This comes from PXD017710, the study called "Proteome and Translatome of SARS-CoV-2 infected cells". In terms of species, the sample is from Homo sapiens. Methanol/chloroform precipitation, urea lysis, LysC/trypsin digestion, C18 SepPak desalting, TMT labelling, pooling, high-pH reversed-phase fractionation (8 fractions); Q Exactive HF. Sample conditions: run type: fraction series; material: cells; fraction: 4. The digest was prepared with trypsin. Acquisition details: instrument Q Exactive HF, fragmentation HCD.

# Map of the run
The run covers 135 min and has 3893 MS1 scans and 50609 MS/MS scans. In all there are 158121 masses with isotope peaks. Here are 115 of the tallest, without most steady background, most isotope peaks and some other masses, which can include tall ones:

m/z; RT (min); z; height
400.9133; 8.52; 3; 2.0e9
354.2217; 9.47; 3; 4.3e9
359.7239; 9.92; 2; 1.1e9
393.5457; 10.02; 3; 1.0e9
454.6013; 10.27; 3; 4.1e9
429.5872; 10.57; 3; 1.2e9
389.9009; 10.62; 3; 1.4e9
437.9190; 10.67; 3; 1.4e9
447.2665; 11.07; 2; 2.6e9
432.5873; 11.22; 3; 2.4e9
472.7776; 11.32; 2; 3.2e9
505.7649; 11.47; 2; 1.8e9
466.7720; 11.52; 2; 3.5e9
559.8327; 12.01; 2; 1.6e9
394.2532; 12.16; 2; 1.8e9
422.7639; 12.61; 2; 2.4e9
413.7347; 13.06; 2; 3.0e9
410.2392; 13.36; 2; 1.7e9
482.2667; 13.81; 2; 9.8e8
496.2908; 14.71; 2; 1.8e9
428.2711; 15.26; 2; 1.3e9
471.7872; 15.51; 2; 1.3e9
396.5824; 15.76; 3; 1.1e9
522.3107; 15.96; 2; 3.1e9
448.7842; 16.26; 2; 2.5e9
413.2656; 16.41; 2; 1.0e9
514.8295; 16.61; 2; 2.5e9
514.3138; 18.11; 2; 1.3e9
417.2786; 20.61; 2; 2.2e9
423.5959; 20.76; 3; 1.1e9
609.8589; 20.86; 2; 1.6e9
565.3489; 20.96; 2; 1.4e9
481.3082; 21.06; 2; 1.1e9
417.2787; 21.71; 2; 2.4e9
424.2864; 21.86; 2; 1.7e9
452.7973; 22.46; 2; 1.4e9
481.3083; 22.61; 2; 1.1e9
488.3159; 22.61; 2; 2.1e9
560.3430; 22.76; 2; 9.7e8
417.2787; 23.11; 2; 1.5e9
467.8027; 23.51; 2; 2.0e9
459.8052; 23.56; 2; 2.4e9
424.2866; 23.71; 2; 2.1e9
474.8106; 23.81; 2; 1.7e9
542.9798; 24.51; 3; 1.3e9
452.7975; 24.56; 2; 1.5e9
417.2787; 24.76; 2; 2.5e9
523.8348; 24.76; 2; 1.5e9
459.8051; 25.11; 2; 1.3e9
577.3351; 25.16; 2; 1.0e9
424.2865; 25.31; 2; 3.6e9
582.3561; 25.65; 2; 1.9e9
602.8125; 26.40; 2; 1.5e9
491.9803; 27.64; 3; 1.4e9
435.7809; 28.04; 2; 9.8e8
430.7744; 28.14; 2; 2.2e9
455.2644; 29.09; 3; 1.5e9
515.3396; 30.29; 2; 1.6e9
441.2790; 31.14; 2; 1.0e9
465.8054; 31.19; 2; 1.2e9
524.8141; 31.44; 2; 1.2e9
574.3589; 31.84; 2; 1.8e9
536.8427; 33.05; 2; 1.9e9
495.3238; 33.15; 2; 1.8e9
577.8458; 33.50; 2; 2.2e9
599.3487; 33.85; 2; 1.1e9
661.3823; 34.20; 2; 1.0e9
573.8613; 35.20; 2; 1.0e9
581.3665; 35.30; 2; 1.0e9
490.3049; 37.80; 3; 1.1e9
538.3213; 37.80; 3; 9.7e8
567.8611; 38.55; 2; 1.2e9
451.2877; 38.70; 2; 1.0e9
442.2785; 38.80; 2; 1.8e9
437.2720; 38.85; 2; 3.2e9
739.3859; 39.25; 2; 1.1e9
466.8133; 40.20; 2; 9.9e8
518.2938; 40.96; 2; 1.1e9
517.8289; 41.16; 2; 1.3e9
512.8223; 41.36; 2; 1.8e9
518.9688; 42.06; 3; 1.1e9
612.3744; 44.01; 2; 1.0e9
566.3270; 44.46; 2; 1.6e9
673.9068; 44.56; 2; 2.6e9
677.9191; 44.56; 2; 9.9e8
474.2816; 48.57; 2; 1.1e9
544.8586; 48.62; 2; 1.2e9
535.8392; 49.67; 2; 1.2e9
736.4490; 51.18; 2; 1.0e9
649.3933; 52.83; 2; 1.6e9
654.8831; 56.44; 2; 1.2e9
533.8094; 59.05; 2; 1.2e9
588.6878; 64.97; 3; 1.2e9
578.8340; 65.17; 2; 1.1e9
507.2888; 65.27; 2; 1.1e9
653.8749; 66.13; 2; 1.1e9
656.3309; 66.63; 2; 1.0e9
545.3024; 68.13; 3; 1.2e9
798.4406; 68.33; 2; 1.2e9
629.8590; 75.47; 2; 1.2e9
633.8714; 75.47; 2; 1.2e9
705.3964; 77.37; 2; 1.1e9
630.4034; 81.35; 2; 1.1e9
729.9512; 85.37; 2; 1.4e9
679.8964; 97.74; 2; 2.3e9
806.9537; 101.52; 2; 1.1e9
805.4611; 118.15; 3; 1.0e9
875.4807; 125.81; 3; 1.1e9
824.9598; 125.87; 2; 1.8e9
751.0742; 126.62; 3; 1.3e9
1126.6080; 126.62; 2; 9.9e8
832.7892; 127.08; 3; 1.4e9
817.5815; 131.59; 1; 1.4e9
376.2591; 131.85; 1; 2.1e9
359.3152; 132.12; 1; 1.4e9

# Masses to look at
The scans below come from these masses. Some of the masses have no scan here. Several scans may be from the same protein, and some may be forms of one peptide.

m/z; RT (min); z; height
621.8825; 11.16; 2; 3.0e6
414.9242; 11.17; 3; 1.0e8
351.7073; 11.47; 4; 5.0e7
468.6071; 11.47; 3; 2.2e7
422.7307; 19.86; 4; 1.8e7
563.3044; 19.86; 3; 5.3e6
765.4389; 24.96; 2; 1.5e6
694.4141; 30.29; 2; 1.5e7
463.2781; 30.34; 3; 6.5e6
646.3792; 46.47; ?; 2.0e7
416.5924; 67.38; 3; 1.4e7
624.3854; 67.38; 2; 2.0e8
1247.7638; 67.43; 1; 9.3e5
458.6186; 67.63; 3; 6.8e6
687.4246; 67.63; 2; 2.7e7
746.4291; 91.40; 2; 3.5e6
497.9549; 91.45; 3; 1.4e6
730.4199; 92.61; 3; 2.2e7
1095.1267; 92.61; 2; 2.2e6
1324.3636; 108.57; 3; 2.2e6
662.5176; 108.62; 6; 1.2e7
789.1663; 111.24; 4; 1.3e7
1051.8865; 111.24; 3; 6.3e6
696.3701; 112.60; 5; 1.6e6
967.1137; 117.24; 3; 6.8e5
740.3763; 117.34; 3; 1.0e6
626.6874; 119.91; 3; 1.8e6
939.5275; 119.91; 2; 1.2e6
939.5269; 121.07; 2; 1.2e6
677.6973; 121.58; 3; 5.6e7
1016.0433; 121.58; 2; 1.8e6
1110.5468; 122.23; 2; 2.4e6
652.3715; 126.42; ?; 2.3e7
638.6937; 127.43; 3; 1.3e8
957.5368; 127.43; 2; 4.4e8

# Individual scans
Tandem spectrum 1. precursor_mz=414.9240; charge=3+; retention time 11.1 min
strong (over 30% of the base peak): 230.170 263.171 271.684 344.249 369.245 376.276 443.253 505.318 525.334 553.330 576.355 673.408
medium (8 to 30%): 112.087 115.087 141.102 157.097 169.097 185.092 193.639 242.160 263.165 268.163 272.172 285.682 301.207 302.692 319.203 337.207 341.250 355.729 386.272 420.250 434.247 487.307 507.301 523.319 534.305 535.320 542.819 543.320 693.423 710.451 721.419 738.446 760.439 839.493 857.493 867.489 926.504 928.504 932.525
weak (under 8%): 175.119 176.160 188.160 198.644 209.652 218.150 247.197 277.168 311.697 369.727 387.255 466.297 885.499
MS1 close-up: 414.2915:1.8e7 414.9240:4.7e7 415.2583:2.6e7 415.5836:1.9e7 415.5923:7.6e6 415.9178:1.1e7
Matched peaks:
- immonium R-NH3, 112.087
- int. PA-CO, 141.102
- int. PS-CO, 157.097
- int. PA, 169.097
- int. PS, 185.092
- b1^2+, 193.639
- tag ion, 230.170
- b3-NH3^2+, 277.168
- b3^2+, 285.682
- y4^2+, 337.207
- b5^2+, 369.727
- y1, 376.276
- b1, 386.272
- b6^2+, 434.247
- b2-NH3, 466.297
- y2-H2O, 487.307
- y2, 505.318
- b3-NH3, 553.330
- y3, 576.355
- y4, 673.408
- a5, 710.451
- b5-NH3, 721.419
- b5, 738.446
- y5, 760.439
- a6, 839.493
- y6, 857.493
- b6, 867.489
Candidates, best first:
- [TMT6plex]-RPSPAEK[TMT6plex] - 99%
Source protein: Echinoderm microtubule-associated protein-like 4 (EML4, Q9HC35)

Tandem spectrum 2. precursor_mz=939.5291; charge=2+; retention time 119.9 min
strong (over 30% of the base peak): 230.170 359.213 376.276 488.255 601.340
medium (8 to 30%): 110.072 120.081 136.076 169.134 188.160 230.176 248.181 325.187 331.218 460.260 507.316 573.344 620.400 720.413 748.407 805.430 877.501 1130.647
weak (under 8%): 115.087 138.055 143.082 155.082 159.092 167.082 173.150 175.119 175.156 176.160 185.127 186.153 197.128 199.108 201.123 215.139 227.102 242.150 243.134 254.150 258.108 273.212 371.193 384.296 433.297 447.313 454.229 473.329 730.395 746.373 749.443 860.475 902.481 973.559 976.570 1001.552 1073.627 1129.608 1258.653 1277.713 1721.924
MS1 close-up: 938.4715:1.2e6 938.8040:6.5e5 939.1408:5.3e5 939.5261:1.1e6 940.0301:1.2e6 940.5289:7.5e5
Matched peaks:
- immonium F, 120.081
- int. GP, 155.082
- int. PV-CO, 169.134
- int. PV, 197.128
- int. EI-CO, 215.139
- tag ion, 230.170
- int. EI, 243.134
- int. GPV, 254.150
- int. QQ[Deamidated], 258.108
- int. PVQ, 325.187
- a1, 331.218
- b1, 359.213
- int. QQ[Deamidated]I, 371.193
- y1, 376.276
- int. PVQQ[Deamidated], 454.229
- a2, 460.260
- b2, 488.255
- y2, 507.316
- a3, 573.344
- b3, 601.340
- y3, 620.400
- a4, 720.413
- b4-H2O, 730.395
- b4, 748.407
- y4, 749.443
- b5, 805.430
- y5-NH3, 860.475
- y5, 877.501
- b6, 902.481
- a7, 973.559
- y6, 976.570
- b7, 1001.552
- y7, 1073.627
- b8, 1129.608
- y8, 1130.647
- b9, 1258.653
- y9, 1277.713
Candidates, best first:
- [TMT6plex]-EEIFGPVQQ[Deamidated]IMK[TMT6plex] - 99%
Source protein: Aldehyde dehydrogenase 1A1 (ALDH1A1, P00352)

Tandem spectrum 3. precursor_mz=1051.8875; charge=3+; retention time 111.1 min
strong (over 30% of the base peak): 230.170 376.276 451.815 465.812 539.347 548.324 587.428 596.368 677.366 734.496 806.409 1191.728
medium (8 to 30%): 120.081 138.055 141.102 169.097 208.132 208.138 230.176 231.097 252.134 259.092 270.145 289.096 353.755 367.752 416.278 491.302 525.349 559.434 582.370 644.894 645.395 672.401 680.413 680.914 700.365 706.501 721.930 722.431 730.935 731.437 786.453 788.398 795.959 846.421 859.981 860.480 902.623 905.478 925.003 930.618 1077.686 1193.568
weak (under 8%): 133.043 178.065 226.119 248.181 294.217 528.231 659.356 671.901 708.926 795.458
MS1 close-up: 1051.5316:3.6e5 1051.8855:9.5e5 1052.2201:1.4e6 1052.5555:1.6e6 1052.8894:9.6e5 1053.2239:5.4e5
Matched peaks:
- immonium F, 120.081
- immonium C(cam), 133.043
- int. PA-CO, 141.102
- int. PA, 169.097
- tag ion, 230.170
- int. TE, 231.097
- int. PAT-H2O, 252.134
- int. EE, 259.092
- int. PAT, 270.145
- int. C[Carbamidomethyl]Q, 289.096
- b1^2+, 294.217
- b2^2+, 367.752
- y1, 376.276
- b3^2+, 416.278
- b4^2+, 465.812
- y2, 491.302
- int. PATEE, 528.231
- b5^2+, 539.347
- y3, 548.324
- a1, 559.434
- b1, 587.428
- b6^2+, 596.368
- b7^2+, 644.894
- y4-H2O, 659.356
- b8-NH3^2+, 671.901
- b8-NH3^2+ isotope, 672.401
- y4, 677.366
- b8^2+, 680.413
- b8^2+ isotope, 680.914
- a2, 706.501
- b9-H2O^2+, 721.930
- b9-H2O^2+ isotope, 722.431
- b9^2+, 730.935
- b9^2+ isotope, 731.437
- b2, 734.496
- b10-H2O^2+, 786.453
- y5-H2O, 788.398
- b10^2+, 795.458
- b10^2+ isotope, 795.959
- y5, 806.409
- b11^2+, 859.981
- b11^2+ isotope, 860.480
- a4, 902.623
- y6, 905.478
- b4, 930.618
- b5, 1077.686
- b6, 1191.728
- y8, 1193.568
Candidates, best first:
- [TMT6plex]-K[TMT6plex]FPVFNPATEEELC[Carbamidomethyl]QVEEGDK[TMT6plex] - 99%
Source protein: Aldehyde dehydrogenase 1A1 (ALDH1A1, P00352)

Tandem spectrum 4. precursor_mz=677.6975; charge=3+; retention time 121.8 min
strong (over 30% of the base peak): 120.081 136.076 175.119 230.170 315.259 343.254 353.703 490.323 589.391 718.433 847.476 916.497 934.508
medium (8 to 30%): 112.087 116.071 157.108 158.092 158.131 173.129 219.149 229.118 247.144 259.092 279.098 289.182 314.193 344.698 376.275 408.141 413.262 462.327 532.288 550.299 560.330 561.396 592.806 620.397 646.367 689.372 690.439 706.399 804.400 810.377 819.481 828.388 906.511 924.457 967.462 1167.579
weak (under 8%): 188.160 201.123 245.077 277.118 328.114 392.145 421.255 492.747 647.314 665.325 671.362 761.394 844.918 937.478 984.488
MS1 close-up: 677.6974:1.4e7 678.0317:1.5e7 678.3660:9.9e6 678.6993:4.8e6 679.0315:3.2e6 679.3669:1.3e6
Matched peaks:
- immonium R-NH3, 112.087
- immonium F, 120.081
- immonium Y, 136.076
- y1-H2O, 157.108
- y1-NH3, 158.092
- int. SI-CO, 173.129
- y1, 175.119
- int. SI, 201.123
- int. FV-CO, 219.149
- int. VE, 229.118
- tag ion, 230.170
- int. DE, 245.077
- int. FV, 247.144
- int. EE, 259.092
- int. EF, 277.118
- int. YD, 279.098
- y4^2+, 289.182
- y2-NH3, 314.193
- a1, 315.259
- b1, 343.254
- y5-H2O^2+, 344.698
- y5^2+, 353.703
- int. DEF, 392.145
- int. YDE, 408.141
- y3-NH3, 413.262
- a2, 462.327
- b2, 490.323
- y7^2+, 492.747
- int. EFVR, 532.288
- y4-NH3, 560.330
- a3, 561.396
- b3, 589.391
- y9^2+, 592.806
- y5-NH3, 689.372
- a4, 690.439
- y5, 706.399
- b4, 718.433
- y6-NH3, 804.400
- a5, 819.481
- y13^2+, 844.918
- b5, 847.476
- a6, 906.511
- b6-H2O, 916.497
- b6, 934.508
- y7-NH3, 967.462
- y7, 984.488
- y9-NH3, 1167.579
Candidates, best first:
- [TMT6plex]-IFVEESIYDEFVRR - 99%
Source protein: Aldehyde dehydrogenase 1A1 (ALDH1A1, P00352)

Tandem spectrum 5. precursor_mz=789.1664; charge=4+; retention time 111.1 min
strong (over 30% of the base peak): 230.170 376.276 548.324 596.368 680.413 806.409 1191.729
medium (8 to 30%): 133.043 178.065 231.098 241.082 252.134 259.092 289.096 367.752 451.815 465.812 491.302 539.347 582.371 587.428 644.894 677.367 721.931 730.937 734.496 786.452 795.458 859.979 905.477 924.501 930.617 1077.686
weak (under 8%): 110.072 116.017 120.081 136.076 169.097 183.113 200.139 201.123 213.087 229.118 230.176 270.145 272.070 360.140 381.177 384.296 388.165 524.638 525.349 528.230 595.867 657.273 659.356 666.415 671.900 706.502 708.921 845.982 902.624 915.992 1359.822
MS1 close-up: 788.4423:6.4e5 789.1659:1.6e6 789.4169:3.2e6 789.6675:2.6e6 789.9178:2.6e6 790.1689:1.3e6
Same neutral mass as scan 3, at another charge and at about the same time. Recurring here: that scan's b10^2+, b11^2+, y1, y2, y3, y4, y5 and y6.
Matched peaks:
- immonium F, 120.081
- immonium C(cam), 133.043
- int. PA, 169.097
- int. VE-CO, 201.123
- int. TE-H2O, 213.087
- int. VE, 229.118
- tag ion, 230.170
- int. TE, 231.098
- int. EE-H2O, 241.082
- int. PAT-H2O, 252.134
- int. EE, 259.092
- int. PAT, 270.145
- int. C[Carbamidomethyl]Q, 289.096
- int. TEE, 360.140
- b2^2+, 367.752
- y1, 376.276
- int. C[Carbamidomethyl]QV, 388.165
- b4^2+, 465.812
- y2, 491.302
- int. PATEE, 528.230
- b5^2+, 539.347
- y3, 548.324
- b1, 587.428
- b6^2+, 596.368
- b7^2+, 644.894
- int. PATEEE, 657.273
- y4-H2O, 659.356
- b8-NH3^2+, 671.900
- y4, 677.367
- b8^2+, 680.413
- a2, 706.502
- b9-H2O^2+, 721.931
- b9^2+, 730.937
- b2, 734.496
- b10-H2O^2+, 786.452
- b10^2+, 795.458
- y5, 806.409
- b11^2+, 859.979
- a4, 902.624
- y6, 905.477
- b12-NH3^2+, 915.992
- b12^2+, 924.501
- b4, 930.617
- b5, 1077.686
- b6, 1191.729
- b8, 1359.822
Candidates, best first:
- [TMT6plex]-K[TMT6plex]FPVFNPATEEELC[Carbamidomethyl]QVEEGDK[TMT6plex] - 99%
Source protein: Aldehyde dehydrogenase 1A1 (ALDH1A1, P00352)

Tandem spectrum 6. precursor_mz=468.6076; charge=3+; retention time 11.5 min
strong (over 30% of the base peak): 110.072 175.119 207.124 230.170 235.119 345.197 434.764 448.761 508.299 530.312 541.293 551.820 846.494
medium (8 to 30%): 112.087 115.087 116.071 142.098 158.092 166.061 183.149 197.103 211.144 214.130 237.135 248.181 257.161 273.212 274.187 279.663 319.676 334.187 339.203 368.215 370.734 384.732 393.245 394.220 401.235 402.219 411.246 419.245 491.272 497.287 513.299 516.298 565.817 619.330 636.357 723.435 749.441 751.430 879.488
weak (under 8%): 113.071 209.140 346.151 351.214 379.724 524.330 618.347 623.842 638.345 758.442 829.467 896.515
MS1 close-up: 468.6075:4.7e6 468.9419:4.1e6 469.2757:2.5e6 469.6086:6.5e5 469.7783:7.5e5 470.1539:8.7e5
Matched peaks:
- immonium H, 110.072
- immonium R-NH3, 112.087
- y1-NH3, 158.092
- y1, 175.119
- int. PL-CO, 183.149
- int. PH-CO, 207.124
- int. HV-CO, 209.140
- int. PL, 211.144
- int. GR, 214.130
- tag ion, 230.170
- int. PH, 235.119
- int. HV, 237.135
- y2-NH3, 257.161
- y2, 274.187
- b3^2+, 279.663
- b4-NH3^2+, 319.676
- int. PHV, 334.187
- int. PLQ, 339.203
- b1, 345.197
- b5^2+, 384.732
- y3-NH3, 394.220
- b2, 402.219
- y3, 411.246
- b6^2+, 448.761
- y4-NH3, 491.272
- b7^2+, 497.287
- y4, 508.299
- y9^2+, 530.312
- b3-NH3, 541.293
- b8^2+, 565.817
- y5-NH3, 619.330
- y5, 636.357
- b4-NH3, 638.345
- y6, 749.441
- b5-NH3, 751.430
- y7-NH3, 829.467
- y7, 846.494
- b6-NH3, 879.488
- b6, 896.515
Candidates, best first:
- [TMT6plex]-DGRPLQPHVR - 99%
Source protein: Echinoderm microtubule-associated protein-like 4 (EML4, Q9HC35)

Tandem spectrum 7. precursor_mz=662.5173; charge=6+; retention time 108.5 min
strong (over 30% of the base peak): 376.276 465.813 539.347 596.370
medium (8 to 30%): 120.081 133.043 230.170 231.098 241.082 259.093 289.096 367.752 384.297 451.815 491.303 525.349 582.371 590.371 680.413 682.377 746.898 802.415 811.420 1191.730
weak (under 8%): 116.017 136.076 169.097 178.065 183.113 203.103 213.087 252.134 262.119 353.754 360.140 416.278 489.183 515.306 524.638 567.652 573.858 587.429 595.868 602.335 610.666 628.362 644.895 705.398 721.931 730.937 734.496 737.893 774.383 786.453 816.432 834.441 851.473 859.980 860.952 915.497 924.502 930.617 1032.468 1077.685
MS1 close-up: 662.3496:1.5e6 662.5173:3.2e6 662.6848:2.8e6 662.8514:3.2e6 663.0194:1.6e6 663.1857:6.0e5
Matched peaks:
- immonium F, 120.081
- immonium C(cam), 133.043
- int. PA, 169.097
- int. TE-CO, 203.103
- int. TE-H2O, 213.087
- tag ion, 230.170
- int. TE, 231.098
- int. EE-H2O, 241.082
- int. EE, 259.093
- int. FN, 262.119
- int. C[Carbamidomethyl]Q, 289.096
- int. TEE, 360.140
- b2^2+, 367.752
- y1, 376.276
- b3^2+, 416.278
- b4^2+, 465.813
- int. TEEE, 489.183
- y2, 491.303
- b5^2+, 539.347
- b1, 587.429
- y3, 590.371
- b6^2+, 596.370
- int. DK[TMT6plex]E, 602.335
- b7^2+, 644.895
- b8^2+, 680.413
- y8^2+, 682.377
- y4, 705.398
- b9-H2O^2+, 721.931
- b9^2+, 730.937
- b2, 734.496
- y9-H2O^2+, 737.893
- y9^2+, 746.898
- b10-H2O^2+, 786.453
- y10-H2O^2+, 802.415
- y10^2+, 811.420
- y5-H2O, 816.432
- y5, 834.441
- b11-NH3^2+, 851.473
- b11^2+, 859.980
- y11^2+, 860.952
- b12-H2O^2+, 915.497
- b12^2+, 924.502
- b4, 930.617
- b5, 1077.685
- b6, 1191.730
Candidates, best first:
- [TMT6plex]-K[TMT6plex]FPVFNPATEEELC[Carbamidomethyl]QVEEGDK[TMT6plex]EDVDK[TMT6plex] isolated at M+1 - 99%
Source protein: Aldehyde dehydrogenase 1A1 (ALDH1A1, P00352)

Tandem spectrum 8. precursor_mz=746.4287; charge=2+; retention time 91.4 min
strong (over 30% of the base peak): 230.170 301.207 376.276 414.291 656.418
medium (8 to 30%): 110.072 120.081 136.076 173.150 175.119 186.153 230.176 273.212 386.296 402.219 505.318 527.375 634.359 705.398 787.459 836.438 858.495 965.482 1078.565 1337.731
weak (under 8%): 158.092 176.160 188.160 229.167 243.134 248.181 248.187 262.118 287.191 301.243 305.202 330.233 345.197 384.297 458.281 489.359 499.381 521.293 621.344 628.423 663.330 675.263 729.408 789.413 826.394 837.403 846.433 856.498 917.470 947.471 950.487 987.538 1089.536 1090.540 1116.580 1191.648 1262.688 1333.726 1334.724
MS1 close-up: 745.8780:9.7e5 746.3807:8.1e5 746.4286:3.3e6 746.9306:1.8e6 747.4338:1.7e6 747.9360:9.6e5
Matched peaks:
- tag ion, 230.170
- int. LE, 243.134
- a1, 273.212
- b1, 301.207
- y1, 376.276
- a2, 386.296
- b2, 414.291
- a3, 499.381
- y2, 505.318
- b3, 527.375
- a4, 628.423
- y3, 634.359
- b4, 656.418
- y4, 705.398
- b5, 787.459
- y5, 836.438
- b6, 858.495
- y6-H2O, 947.471
- y6, 965.482
- b7, 987.538
- y7, 1078.565
- b8, 1116.580
- y8, 1191.648
Candidates, best first:
- [TMT6plex]-ALLEMAEEK[TMT6plex] - 99%
Source protein: Alpha-taxilin (TXLNA, P40222)

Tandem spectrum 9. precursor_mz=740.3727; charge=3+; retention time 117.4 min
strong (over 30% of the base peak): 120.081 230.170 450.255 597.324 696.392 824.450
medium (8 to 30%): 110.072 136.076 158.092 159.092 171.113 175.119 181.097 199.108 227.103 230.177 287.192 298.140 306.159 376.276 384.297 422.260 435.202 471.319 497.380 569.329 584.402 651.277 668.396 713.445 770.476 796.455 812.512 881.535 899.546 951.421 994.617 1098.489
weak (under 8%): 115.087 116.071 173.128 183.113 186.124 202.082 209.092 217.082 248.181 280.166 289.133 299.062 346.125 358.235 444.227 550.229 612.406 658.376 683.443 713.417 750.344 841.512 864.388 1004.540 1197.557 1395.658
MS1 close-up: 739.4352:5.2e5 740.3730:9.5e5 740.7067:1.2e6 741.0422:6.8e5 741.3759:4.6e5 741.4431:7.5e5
Matched peaks:
- immonium F, 120.081
- immonium Y, 136.076
- y1-NH3, 158.092
- int. PT-CO, 171.113
- y1, 175.119
- int. PT-H2O, 181.097
- int. PT, 199.108
- int. SN, 202.082
- int. TD, 217.082
- tag ion, 230.170
- b1, 287.192
- y2-NH3, 289.133
- y2, 306.159
- int. TDE, 346.125
- a2, 422.260
- y3, 435.202
- b2, 450.255
- y4, 550.229
- a3, 569.329
- b3, 597.324
- y5, 651.277
- a4, 668.396
- b4, 696.392
- y6, 750.344
- a5, 796.455
- b5, 824.450
- y7, 864.388
- y8, 951.421
- b7-H2O, 1004.540
- y9, 1098.489
- y10, 1197.557
- y12, 1395.658
Candidates, best first:
- [TMT6plex]-GYFVQPTVFSNVTDEMR - 99%
Source protein: Aldehyde dehydrogenase 1A1 (ALDH1A1, P00352)

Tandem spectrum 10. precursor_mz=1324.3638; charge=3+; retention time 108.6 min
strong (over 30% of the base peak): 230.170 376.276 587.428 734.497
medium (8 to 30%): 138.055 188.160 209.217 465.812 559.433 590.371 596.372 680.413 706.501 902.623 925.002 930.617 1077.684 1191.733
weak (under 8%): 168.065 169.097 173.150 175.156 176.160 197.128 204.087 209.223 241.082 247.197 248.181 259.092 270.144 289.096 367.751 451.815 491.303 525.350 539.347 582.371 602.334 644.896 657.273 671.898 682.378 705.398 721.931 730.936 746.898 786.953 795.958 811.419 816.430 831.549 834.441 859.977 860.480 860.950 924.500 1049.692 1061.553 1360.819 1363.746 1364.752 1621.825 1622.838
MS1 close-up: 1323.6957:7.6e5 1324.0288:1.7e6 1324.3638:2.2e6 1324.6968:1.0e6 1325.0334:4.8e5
Matched peaks:
- int. PA, 169.097
- int. PV, 197.128
- tag ion, 230.170
- int. EE-H2O, 241.082
- int. EE, 259.092
- int. PAT, 270.144
- int. C[Carbamidomethyl]Q, 289.096
- b2^2+, 367.751
- y1, 376.276
- b4^2+, 465.812
- y2, 491.303
- b5^2+, 539.347
- a1, 559.433
- b1, 587.428
- y3, 590.371
- b6^2+, 596.372
- int. DK[TMT6plex]E, 602.334
- b7^2+, 644.896
- int. PATEEE, 657.273
- b8-NH3^2+, 671.898
- b8^2+, 680.413
- y8^2+, 682.378
- y4, 705.398
- a2, 706.501
- b9-H2O^2+, 721.931
- b9^2+, 730.936
- b2, 734.497
- y9^2+, 746.898
- y10^2+, 811.419
- y5-H2O, 816.430
- b3, 831.549
- y5, 834.441
- b11^2+, 859.977
- b11^2+ isotope, 860.480
- y11^2+, 860.950
- a4, 902.623
- b12^2+, 924.500
- b12^2+ isotope, 925.002
- b4, 930.617
- a5, 1049.692
- b5, 1077.684
- b6, 1191.733
- y8, 1363.746
- y8 isotope, 1364.752
- y10, 1621.825
- y10 isotope, 1622.838
Candidates, best first:
- [TMT6plex]-K[TMT6plex]FPVFNPATEEELC[Carbamidomethyl]QVEEGDK[TMT6plex]EDVDK[TMT6plex] isolated at M+2 - 99%
Source protein: Aldehyde dehydrogenase 1A1 (ALDH1A1, P00352)

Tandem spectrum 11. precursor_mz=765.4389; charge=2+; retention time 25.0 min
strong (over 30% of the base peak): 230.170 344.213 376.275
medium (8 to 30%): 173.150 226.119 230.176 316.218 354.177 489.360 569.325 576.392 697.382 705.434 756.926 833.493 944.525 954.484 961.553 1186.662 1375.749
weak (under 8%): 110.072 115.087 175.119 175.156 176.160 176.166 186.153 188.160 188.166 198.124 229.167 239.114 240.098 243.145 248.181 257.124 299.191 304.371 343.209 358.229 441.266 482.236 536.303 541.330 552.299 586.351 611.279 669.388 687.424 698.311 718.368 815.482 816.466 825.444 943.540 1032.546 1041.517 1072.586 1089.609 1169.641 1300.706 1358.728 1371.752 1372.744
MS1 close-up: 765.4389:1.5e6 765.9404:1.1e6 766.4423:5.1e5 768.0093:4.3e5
Matched peaks:
- int. PQ-CO, 198.124
- int. PQ, 226.119
- tag ion, 230.170
- int. QQ, 257.124
- a1, 316.218
- b1, 344.213
- int. PQQ, 354.177
- y1, 376.275
- b2, 441.266
- int. PQQQ, 482.236
- y2, 489.360
- y7-H2O^2+, 536.303
- a3, 541.330
- b3-NH3, 552.299
- b3, 569.325
- y3, 576.392
- int. PQQQE, 611.279
- a4, 669.388
- y4-H2O, 687.424
- b4, 697.382
- int. PQQQES, 698.311
- y4, 705.434
- prec-NH3^2+, 756.926
- y5-H2O, 815.482
- y5-NH3, 816.466
- b5, 825.444
- y5, 833.493
- y6-H2O, 943.540
- y6-NH3, 944.525
- b6, 954.484
- y6, 961.553
- b7, 1041.517
- y7-NH3, 1072.586
- y7, 1089.609
- y8-NH3, 1169.641
- y8, 1186.662
Candidates, best first:
- [TMT6plex]-NPQQQESLK[TMT6plex] - 99%
Source protein: BAG family molecular chaperone regulator 2 (BAG2, O95816)

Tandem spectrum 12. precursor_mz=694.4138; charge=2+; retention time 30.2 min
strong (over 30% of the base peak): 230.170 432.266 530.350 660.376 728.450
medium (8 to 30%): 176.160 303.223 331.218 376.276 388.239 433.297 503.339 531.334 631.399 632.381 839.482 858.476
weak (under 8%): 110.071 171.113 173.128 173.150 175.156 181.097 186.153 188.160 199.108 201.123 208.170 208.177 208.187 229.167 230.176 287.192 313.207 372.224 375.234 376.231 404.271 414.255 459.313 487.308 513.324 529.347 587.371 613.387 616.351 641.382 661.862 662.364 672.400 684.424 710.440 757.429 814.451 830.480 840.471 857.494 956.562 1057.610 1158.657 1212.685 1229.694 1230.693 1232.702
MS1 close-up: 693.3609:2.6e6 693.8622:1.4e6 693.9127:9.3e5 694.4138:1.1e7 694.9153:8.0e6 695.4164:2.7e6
Matched peaks:
- int. PT-CO, 171.113
- int. TV-CO, 173.128
- int. PT-H2O, 181.097
- int. PT, 199.108
- int. TV, 201.123
- tag ion, 230.170
- a1, 303.223
- b1, 331.218
- y1, 376.276
- a2, 404.271
- b2-H2O, 414.255
- b2, 432.266
- y2, 433.297
- a3, 503.339
- b3-H2O, 513.324
- y3, 530.350
- b3, 531.334
- y4-H2O, 613.387
- y4, 631.399
- a4, 632.381
- b4, 660.376
- y5-H2O, 710.440
- y5, 728.450
- b5, 757.429
- a6, 830.480
- y6-H2O, 839.482
- b6-H2O, 840.471
- y6, 857.494
- b6, 858.476
- y7, 956.562
- y8, 1057.610
Candidates, best first:
- [TMT6plex]-TTVEPTPGK[TMT6plex] - 99%
Source protein: Echinoderm microtubule-associated protein-like 4 (EML4, Q9HC35)

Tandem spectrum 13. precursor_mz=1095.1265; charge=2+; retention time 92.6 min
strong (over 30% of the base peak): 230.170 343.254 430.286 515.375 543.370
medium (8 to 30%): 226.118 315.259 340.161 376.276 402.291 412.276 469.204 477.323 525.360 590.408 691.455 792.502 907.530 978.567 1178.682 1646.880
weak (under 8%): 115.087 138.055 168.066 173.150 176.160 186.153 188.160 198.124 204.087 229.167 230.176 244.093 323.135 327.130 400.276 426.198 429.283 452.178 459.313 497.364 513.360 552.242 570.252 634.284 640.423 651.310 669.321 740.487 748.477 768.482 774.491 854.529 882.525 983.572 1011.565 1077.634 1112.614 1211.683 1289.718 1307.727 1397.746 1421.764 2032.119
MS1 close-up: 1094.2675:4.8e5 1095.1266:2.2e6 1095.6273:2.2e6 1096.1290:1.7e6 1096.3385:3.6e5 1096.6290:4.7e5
Matched peaks:
- int. PQ-CO, 198.124
- int. PQ, 226.118
- tag ion, 230.170
- int. NE, 244.093
- a1, 315.259
- int. PQN, 340.161
- b1, 343.254
- y1, 376.276
- a2, 402.291
- b2-H2O, 412.276
- b2, 430.286
- y2-H2O, 459.313
- int. PQNE, 469.204
- y2, 477.323
- a3, 515.375
- b3-H2O, 525.360
- b3, 543.370
- int. PQNET, 570.252
- y3, 590.408
- b4, 640.423
- int. PQNETV, 669.321
- y4, 691.455
- a5, 740.487
- b5, 768.482
- y5-H2O, 774.491
- y5, 792.502
- a6, 854.529
- b6, 882.525
- y6, 907.530
- y7, 978.567
- a7, 983.572
- b7, 1011.565
- y8, 1077.634
- b8, 1112.614
- y9, 1178.682
- b9, 1211.683
- y10-H2O, 1289.718
- y10, 1307.727
- b11, 1397.746
- y11, 1421.764
- y13, 1646.880
Candidates, best first:
- [TMT6plex]-LSLPQNETVADTTLTK[TMT6plex] - 99%
Source protein: Echinoderm microtubule-associated protein-like 4 (EML4, Q9HC35)

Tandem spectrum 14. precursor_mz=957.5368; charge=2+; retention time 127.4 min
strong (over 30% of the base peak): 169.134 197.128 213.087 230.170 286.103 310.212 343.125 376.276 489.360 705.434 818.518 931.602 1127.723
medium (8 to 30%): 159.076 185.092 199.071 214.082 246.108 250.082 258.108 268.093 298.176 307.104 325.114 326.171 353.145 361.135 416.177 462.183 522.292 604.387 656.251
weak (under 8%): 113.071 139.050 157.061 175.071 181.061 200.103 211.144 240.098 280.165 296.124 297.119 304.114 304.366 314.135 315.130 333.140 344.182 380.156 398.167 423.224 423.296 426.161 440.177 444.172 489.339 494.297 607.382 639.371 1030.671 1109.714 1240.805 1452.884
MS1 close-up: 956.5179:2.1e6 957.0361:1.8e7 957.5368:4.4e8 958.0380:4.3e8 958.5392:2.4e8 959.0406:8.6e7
Matched peaks:
- int. SS-H2O, 157.061
- int. GT, 159.076
- int. PV-CO, 169.134
- int. SS, 175.071
- int. PD-CO, 185.092
- int. PV, 197.128
- b2-H2O, 199.071
- int. LP, 211.144
- int. PD, 213.087
- tag ion, 230.170
- int. SGT, 246.108
- b3-H2O, 286.103
- int. TPD-H2O, 296.124
- b3, 304.114
- int. LPV, 310.212
- int. TPD, 314.135
- int. PDL, 326.171
- a4, 333.140
- b4-H2O, 343.125
- b4, 361.135
- y1, 376.276
- int. PDLP, 423.224
- int. LPVL, 423.296
- b5-H2O, 444.172
- b5, 462.183
- y2, 489.360
- int. PDLPV, 522.292
- y3, 604.387
- int. PVLLTD, 639.371
- b7-H2O, 656.251
- y4, 705.434
- y5, 818.518
- y6, 931.602
- y7, 1030.671
- y8-H2O, 1109.714
- y8, 1127.723
- y9, 1240.805
- y11, 1452.884
Candidates, best first:
- [Acetyl]-SSSGTPDLPVLLTDLK[TMT6plex] - 99%
Source protein: Aldehyde dehydrogenase 1A1 (ALDH1A1, P00352)

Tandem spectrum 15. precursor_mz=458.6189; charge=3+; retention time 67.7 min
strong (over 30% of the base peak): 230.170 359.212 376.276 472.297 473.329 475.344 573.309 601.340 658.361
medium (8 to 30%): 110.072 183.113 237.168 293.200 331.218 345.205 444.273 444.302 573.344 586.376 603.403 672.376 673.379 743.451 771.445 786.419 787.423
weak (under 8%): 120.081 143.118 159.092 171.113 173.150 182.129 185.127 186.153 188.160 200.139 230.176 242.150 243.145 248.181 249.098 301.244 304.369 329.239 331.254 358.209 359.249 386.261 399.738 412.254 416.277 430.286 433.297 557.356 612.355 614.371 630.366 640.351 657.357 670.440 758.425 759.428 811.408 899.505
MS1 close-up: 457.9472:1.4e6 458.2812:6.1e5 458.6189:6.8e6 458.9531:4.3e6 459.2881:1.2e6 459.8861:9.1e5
Matched peaks:
- int. GL-CO, 143.118
- int. GL, 171.113
- tag ion, 230.170
- int. LQ, 242.150
- a1, 331.218
- b1, 359.212
- y1-NH3, 359.249
- y1, 376.276
- a2, 444.302
- b2, 472.297
- y2, 475.344
- a3, 573.344
- y3-NH3, 586.376
- b3, 601.340
- y3, 603.403
- a4, 630.366
- b4-H2O, 640.351
- b4, 658.361
- a5, 743.451
- b5, 771.445
- b6, 899.505
Candidates, best first:
- [TMT6plex]-ELEGLQVK[TMT6plex] - 99%
Source protein: Alpha-taxilin (TXLNA, P40222)

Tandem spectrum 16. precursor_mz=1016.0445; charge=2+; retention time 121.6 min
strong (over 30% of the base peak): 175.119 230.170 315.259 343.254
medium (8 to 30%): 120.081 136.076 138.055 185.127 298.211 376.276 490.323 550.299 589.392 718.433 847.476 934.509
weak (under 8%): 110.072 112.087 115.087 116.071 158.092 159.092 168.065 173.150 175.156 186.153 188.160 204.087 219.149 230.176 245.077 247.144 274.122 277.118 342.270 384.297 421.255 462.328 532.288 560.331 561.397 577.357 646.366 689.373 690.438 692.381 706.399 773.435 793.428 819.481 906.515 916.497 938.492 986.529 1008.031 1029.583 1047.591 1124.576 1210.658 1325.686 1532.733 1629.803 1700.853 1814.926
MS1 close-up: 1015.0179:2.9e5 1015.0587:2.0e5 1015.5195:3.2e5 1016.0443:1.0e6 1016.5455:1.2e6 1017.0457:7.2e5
The same neutral mass as scan 4, at another charge and at about the same time. Recurring here: scan 4's b1, b2, b3, b4, b5, b6, y1 and y5.
Matched peaks:
- immonium R-NH3, 112.087
- immonium F, 120.081
- immonium Y, 136.076
- y1-NH3, 158.092
- y1, 175.119
- int. FV-CO, 219.149
- tag ion, 230.170
- int. DE, 245.077
- int. FV, 247.144
- int. EF, 277.118
- a1, 315.259
- b1, 343.254
- a2, 462.328
- b2, 490.323
- int. EFVR, 532.288
- y4-NH3, 560.331
- a3, 561.397
- y4, 577.357
- b3, 589.392
- y5-NH3, 689.373
- a4, 690.438
- y5, 706.399
- b4, 718.433
- a5, 819.481
- b5, 847.476
- a6, 906.515
- b6-H2O, 916.497
- b6, 934.509
- b7-H2O, 1029.583
- b7, 1047.591
- b8, 1210.658
- b9, 1325.686
- b12, 1700.853
Candidates, best first:
- [TMT6plex]-IFVEESIYDEFVRR - 99%
Source protein: Aldehyde dehydrogenase 1A1 (ALDH1A1, P00352)

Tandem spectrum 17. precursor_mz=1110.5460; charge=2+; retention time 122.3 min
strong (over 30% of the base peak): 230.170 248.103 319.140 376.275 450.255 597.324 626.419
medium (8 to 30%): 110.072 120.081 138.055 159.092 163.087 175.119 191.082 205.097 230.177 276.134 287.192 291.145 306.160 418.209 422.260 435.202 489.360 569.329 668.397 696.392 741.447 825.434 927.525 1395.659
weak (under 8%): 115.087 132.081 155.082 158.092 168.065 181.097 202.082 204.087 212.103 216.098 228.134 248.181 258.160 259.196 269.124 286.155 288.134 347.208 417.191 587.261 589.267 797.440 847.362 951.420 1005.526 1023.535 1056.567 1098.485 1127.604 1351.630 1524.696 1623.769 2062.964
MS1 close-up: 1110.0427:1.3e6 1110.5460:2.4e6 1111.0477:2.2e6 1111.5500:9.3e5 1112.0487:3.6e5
Against scan 9, this peptide measures about 0.98 Da heavier. Shared peaks include scan 9's b3, b4, y1, y2, y3, y8, y9 and y12. Shifted by that mass: that scan's b5 to 825.434.
Matched peaks:
- immonium F, 120.081
- y1-NH3, 158.092
- y1, 175.119
- tag ion, 230.170
- a1, 259.196
- b1, 287.192
- y2, 306.160
- y3-H2O, 417.191
- a2, 422.260
- y3, 435.202
- b2, 450.255
- a3, 569.329
- b3, 597.324
- a4, 668.397
- b4, 696.392
- a5, 797.440
- b5, 825.434
- y7-NH3, 847.362
- y8, 951.420
- b7-H2O, 1005.526
- b7, 1023.535
- y9, 1098.485
- y12, 1395.659
- y13, 1524.696
- y14, 1623.769
Candidates, best first:
- [TMT6plex]-GYFVQ[Deamidated]PTVFSNVTDEMR - 99%
Source protein: Aldehyde dehydrogenase 1A1 (ALDH1A1, P00352)

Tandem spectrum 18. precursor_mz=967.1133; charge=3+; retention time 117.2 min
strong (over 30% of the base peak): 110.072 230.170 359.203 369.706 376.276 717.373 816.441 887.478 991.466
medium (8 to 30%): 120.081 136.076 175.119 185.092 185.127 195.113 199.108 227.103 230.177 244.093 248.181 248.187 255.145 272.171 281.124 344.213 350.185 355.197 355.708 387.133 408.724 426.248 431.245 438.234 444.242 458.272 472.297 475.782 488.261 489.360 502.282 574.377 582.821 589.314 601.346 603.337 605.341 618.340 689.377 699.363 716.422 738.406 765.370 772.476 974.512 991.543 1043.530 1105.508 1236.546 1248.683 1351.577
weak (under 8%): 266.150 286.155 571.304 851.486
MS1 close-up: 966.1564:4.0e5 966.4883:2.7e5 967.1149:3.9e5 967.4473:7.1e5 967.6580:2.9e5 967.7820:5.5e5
Matched peaks:
- immonium F, 120.081
- y1, 175.119
- int. SP, 185.092
- int. PE-CO, 199.108
- int. PE, 227.103
- tag ion, 230.170
- int. EN, 244.093
- y2-NH3, 255.145
- y2, 272.171
- b1, 344.213
- y3, 359.203
- int. PEC[Carbamidomethyl], 387.133
- b2, 431.245
- y4, 458.272
- b3, 502.282
- b4-H2O, 571.304
- b4, 589.314
- y5, 605.341
- a5, 689.377
- b5-H2O, 699.363
- b5, 717.373
- y6, 765.370
- b6, 816.441
- b7, 887.478
- b8, 974.512
- y8, 991.466
- b9-H2O, 1043.530
- y9, 1105.508
- y10, 1236.546
- y11, 1351.577
Candidates, best first:
- [TMT6plex]-NSASQVASSLENMDMNPEC[Carbamidomethyl]FVSPR - 99%
Source protein: Fermitin family homolog 1 (FERMT1, Q9BQL6)

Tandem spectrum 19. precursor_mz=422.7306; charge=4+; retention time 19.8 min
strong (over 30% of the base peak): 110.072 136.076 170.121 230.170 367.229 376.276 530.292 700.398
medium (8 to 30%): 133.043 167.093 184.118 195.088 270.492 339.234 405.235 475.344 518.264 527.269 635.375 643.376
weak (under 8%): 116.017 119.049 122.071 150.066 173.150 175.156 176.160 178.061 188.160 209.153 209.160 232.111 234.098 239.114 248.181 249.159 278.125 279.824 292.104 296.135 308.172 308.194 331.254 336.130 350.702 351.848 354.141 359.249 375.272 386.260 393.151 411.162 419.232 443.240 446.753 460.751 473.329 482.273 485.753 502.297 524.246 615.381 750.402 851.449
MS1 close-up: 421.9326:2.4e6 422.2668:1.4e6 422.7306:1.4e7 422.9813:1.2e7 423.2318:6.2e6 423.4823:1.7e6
Matched peaks:
- immonium H, 110.072
- immonium C(cam), 133.043
- immonium Y, 136.076
- int. GH-CO, 167.093
- b1^2+, 184.118
- int. GH, 195.088
- tag ion, 230.170
- int. HT, 239.114
- int. GHT-H2O, 278.125
- b5^3+, 279.824
- int. GHT, 296.135
- int. LGH, 308.172
- int. HTD-H2O, 336.130
- a1, 339.234
- b4^2+, 350.702
- b7^3+, 351.848
- int. HTD, 354.141
- y1-NH3, 359.249
- b1, 367.229
- y1, 376.276
- int. GHTD, 411.162
- b5^2+, 419.232
- b6-H2O^2+, 460.751
- y2, 475.344
- y6-H2O^2+, 485.753
- a2, 502.297
- b7-H2O^2+, 518.264
- b7^2+, 527.269
- b2, 530.292
- a3, 615.381
- y3, 635.375
- b3, 643.376
- b4, 700.398
- y4, 750.402
- y5, 851.449
Candidates, best first:
- [TMT6plex]-HYLGHTDC[Carbamidomethyl]VK[TMT6plex] - 99%
Source protein: Echinoderm microtubule-associated protein-like 4 (EML4, Q9HC35)

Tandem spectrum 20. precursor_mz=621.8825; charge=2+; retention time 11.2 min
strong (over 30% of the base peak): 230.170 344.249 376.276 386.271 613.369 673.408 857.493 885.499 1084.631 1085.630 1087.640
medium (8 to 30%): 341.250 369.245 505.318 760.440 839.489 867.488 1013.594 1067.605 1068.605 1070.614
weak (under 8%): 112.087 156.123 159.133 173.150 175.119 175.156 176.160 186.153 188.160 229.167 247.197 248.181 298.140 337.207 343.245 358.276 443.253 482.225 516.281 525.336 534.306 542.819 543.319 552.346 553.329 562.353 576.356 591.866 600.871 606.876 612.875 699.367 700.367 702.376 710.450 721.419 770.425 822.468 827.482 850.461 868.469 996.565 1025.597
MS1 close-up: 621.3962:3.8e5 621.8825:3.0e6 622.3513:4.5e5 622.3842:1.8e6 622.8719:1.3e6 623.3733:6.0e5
The same neutral mass as scan 1, in a different charge state and at about the same time. Recurring here: that scan's b6, y1, y2, y3, y4, y4^2+, y5 and y6.
Matched peaks:
- immonium R-NH3, 112.087
- tag ion, 230.170
- int. PAE, 298.140
- y4^2+, 337.207
- a1, 358.276
- y1, 376.276
- b1, 386.271
- int. PSPAE, 482.225
- y2, 505.318
- b3-H2O, 552.346
- b3-NH3, 553.329
- y3, 576.356
- prec-H2O^2+, 612.875
- prec-NH3^2+, 613.369
- y4, 673.408
- b5-NH3, 721.419
- y5, 760.440
- y6-H2O, 839.489
- b6-NH3, 850.461
- y6, 857.493
- b6, 867.488
Candidates, best first:
- [TMT6plex]-RPSPAEK[TMT6plex] - 99%
Source protein: Echinoderm microtubule-associated protein-like 4 (EML4, Q9HC35)

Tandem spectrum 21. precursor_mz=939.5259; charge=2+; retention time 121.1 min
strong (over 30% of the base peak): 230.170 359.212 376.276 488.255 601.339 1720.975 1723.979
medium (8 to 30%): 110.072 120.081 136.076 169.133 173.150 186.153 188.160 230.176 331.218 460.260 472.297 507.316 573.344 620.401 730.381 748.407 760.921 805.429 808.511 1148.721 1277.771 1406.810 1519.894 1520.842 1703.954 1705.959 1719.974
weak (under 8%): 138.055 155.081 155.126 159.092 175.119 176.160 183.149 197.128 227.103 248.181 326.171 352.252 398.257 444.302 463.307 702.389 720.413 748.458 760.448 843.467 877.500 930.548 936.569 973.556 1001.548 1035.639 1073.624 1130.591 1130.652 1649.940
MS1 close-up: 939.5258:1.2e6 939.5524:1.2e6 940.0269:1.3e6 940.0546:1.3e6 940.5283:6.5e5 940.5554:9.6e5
The same precursor as scan 2. A modification may sit on another residue here, which would move the fragments between the two sites. Shared peaks include scan 2's b5, b7, y1, y2, y3, y5, y7 and y8.
Matched peaks:
- immonium F, 120.081
- int. GP, 155.081
- int. PV-CO, 169.133
- int. PV, 197.128
- tag ion, 230.170
- int. PVQ[Deamidated], 326.171
- a1, 331.218
- b1, 359.212
- y1, 376.276
- a2, 460.260
- b2, 488.255
- y2, 507.316
- a3, 573.344
- b3, 601.339
- y3, 620.401
- a4, 720.413
- b4, 748.407
- y4, 748.458
- b5, 805.429
- y5, 877.500
- a7, 973.556
- b7, 1001.548
- y7, 1073.624
- b8, 1130.591
- y8, 1130.652
Candidates, best first:
- [TMT6plex]-EEIFGPVQ[Deamidated]QIMK[TMT6plex] - 99%
Source protein: Aldehyde dehydrogenase 1A1 (ALDH1A1, P00352)

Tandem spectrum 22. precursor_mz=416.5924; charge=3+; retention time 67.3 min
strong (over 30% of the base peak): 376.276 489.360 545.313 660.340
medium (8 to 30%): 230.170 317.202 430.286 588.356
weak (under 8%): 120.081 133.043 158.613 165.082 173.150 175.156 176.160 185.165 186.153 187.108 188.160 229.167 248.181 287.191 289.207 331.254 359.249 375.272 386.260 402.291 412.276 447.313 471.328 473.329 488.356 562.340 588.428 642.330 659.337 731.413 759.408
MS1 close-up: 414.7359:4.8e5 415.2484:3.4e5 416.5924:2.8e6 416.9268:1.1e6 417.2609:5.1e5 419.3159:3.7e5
Matched peaks:
- tag ion, 230.170
- a1, 289.207
- b1, 317.202
- y1-NH3, 359.249
- y1, 376.276
- a2, 402.291
- b2-H2O, 412.276
- b2, 430.286
- y2, 489.360
- b3, 545.313
- y3, 588.428
- b4-H2O, 642.330
- b4, 660.340
- a5, 731.413
- b5, 759.408
Candidates, best first:
- [TMT6plex]-SLDDVIK[TMT6plex] - 99%
Source protein: Aldehyde dehydrogenase 1A1 (ALDH1A1, P00352)

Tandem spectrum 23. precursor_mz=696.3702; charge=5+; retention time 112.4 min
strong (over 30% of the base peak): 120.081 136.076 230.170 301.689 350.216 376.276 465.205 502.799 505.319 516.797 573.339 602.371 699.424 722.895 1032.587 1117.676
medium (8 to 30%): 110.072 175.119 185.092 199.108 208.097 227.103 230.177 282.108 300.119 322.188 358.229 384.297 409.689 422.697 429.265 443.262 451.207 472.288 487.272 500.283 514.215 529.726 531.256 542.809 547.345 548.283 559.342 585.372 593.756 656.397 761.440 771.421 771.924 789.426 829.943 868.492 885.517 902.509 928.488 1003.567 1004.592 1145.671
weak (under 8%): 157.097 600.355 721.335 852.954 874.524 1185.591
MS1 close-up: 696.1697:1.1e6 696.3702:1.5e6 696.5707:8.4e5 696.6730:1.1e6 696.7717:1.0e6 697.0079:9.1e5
Matched peaks:
- immonium F, 120.081
- immonium Y, 136.076
- int. PS-CO, 157.097
- int. PS, 185.092
- int. PE-CO, 199.108
- int. PE, 227.103
- tag ion, 230.170
- int. PSD-H2O, 282.108
- int. PSD, 300.119
- y3^2+, 301.689
- y4^2+, 350.216
- y1, 376.276
- b6^2+, 443.262
- int. IRTE, 500.283
- y2, 505.319
- int. PSDVD, 514.215
- b7^2+, 516.797
- b8^2+, 573.339
- y3, 602.371
- y9^2+, 656.397
- y4, 699.424
- b11^2+, 722.895
- y11^2+, 771.421
- y11^2+ isotope, 771.924
- b13^2+, 829.943
- y12^2+, 852.954
- b6-NH3, 868.492
- b6, 885.517
- a7, 1004.592
- b7, 1032.587
- a8, 1117.676
- b8, 1145.671
Candidates, best first:
- [TMT6plex]-GRPITMFIPSDVDNYDDIRTELPPEK[TMT6plex] isolated at M+1 - 90%
Source protein: Echinoderm microtubule-associated protein-like 4 (EML4, Q9HC35)

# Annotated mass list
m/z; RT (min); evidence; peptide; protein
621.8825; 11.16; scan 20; [TMT6plex]-RPSPAEK[TMT6plex]; EML4
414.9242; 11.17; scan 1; [TMT6plex]-RPSPAEK[TMT6plex]; EML4
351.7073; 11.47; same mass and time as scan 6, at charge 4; [TMT6plex]-DGRPLQPHVR; EML4
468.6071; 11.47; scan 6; [TMT6plex]-DGRPLQPHVR; EML4
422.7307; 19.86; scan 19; [TMT6plex]-HYLGHTDC[Carbamidomethyl]VK[TMT6plex]; EML4
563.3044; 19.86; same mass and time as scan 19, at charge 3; [TMT6plex]-HYLGHTDC[Carbamidomethyl]VK[TMT6plex]; EML4
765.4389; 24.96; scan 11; [TMT6plex]-NPQQQESLK[TMT6plex]; BAG2
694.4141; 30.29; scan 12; [TMT6plex]-TTVEPTPGK[TMT6plex]; EML4
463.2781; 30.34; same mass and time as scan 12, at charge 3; [TMT6plex]-TTVEPTPGK[TMT6plex]; EML4
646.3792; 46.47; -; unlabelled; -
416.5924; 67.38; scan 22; [TMT6plex]-SLDDVIK[TMT6plex]; ALDH1A1
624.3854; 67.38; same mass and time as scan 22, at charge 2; [TMT6plex]-SLDDVIK[TMT6plex]; ALDH1A1
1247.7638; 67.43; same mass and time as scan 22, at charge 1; [TMT6plex]-SLDDVIK[TMT6plex]; ALDH1A1
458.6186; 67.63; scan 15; [TMT6plex]-ELEGLQVK[TMT6plex]; TXLNA
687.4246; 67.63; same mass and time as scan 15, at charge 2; [TMT6plex]-ELEGLQVK[TMT6plex]; TXLNA
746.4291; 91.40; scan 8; [TMT6plex]-ALLEMAEEK[TMT6plex]; TXLNA
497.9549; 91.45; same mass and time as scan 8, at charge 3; [TMT6plex]-ALLEMAEEK[TMT6plex]; TXLNA
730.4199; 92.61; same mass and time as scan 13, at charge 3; [TMT6plex]-LSLPQNETVADTTLTK[TMT6plex]; EML4
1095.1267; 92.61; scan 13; [TMT6plex]-LSLPQNETVADTTLTK[TMT6plex]; EML4
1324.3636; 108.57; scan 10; [TMT6plex]-K[TMT6plex]FPVFNPATEEELC[Carbamidomethyl]QVEEGDK[TMT6plex]EDVDK[TMT6plex] isolated at M+2; ALDH1A1
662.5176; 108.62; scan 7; [TMT6plex]-K[TMT6plex]FPVFNPATEEELC[Carbamidomethyl]QVEEGDK[TMT6plex]EDVDK[TMT6plex] isolated at M+1; ALDH1A1
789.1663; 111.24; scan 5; [TMT6plex]-K[TMT6plex]FPVFNPATEEELC[Carbamidomethyl]QVEEGDK[TMT6plex]; ALDH1A1
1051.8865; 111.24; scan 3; [TMT6plex]-K[TMT6plex]FPVFNPATEEELC[Carbamidomethyl]QVEEGDK[TMT6plex]; ALDH1A1
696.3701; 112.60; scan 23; [TMT6plex]-GRPITMFIPSDVDNYDDIRTELPPEK[TMT6plex] isolated at M+1; EML4
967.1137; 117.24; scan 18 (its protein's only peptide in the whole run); [TMT6plex]-NSASQVASSLENMDMNPEC[Carbamidomethyl]FVSPR; FERMT1 (rests on one peptide)
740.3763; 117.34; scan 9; [TMT6plex]-GYFVQPTVFSNVTDEMR; ALDH1A1
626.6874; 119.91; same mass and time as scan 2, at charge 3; [TMT6plex]-EEIFGPVQQ[Deamidated]IMK[TMT6plex]; ALDH1A1
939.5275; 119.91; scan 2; [TMT6plex]-EEIFGPVQQ[Deamidated]IMK[TMT6plex]; ALDH1A1
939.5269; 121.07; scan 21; [TMT6plex]-EEIFGPVQ[Deamidated]QIMK[TMT6plex]; ALDH1A1
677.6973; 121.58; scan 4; [TMT6plex]-IFVEESIYDEFVRR; ALDH1A1
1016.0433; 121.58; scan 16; [TMT6plex]-IFVEESIYDEFVRR; ALDH1A1
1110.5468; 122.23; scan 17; [TMT6plex]-GYFVQ[Deamidated]PTVFSNVTDEMR; ALDH1A1
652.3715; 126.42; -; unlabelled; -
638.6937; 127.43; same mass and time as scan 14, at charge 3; [Acetyl]-SSSGTPDLPVLLTDLK[TMT6plex]; ALDH1A1
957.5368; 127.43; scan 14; [Acetyl]-SSSGTPDLPVLLTDLK[TMT6plex]; ALDH1A1

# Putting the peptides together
- Scans 1, 6, 12, 13, 19, 20 and 23: 6 peptides of Echinoderm microtubule-associated protein-like 4 (EML4, Q9HC35). These scans cover residues 174-180, 233-258, 304-313, 335-344, 485-493 and 868-883 of its 981 residues.
- Scans 2, 3, 4, 5, 7, 9, 10, 14, 16, 17, 21 and 22: 7 peptides of Aldehyde dehydrogenase 1A1 (ALDH1A1, P00352). These scans cover residues 2-17, 37-62, 309-322, 379-395, 399-410 and 413-419 of its 501 residues.
- Scans 8 and 15: 2 peptides of Alpha-taxilin (TXLNA, P40222). These scans cover residues 442-450 and 456-463 of its 546 residues.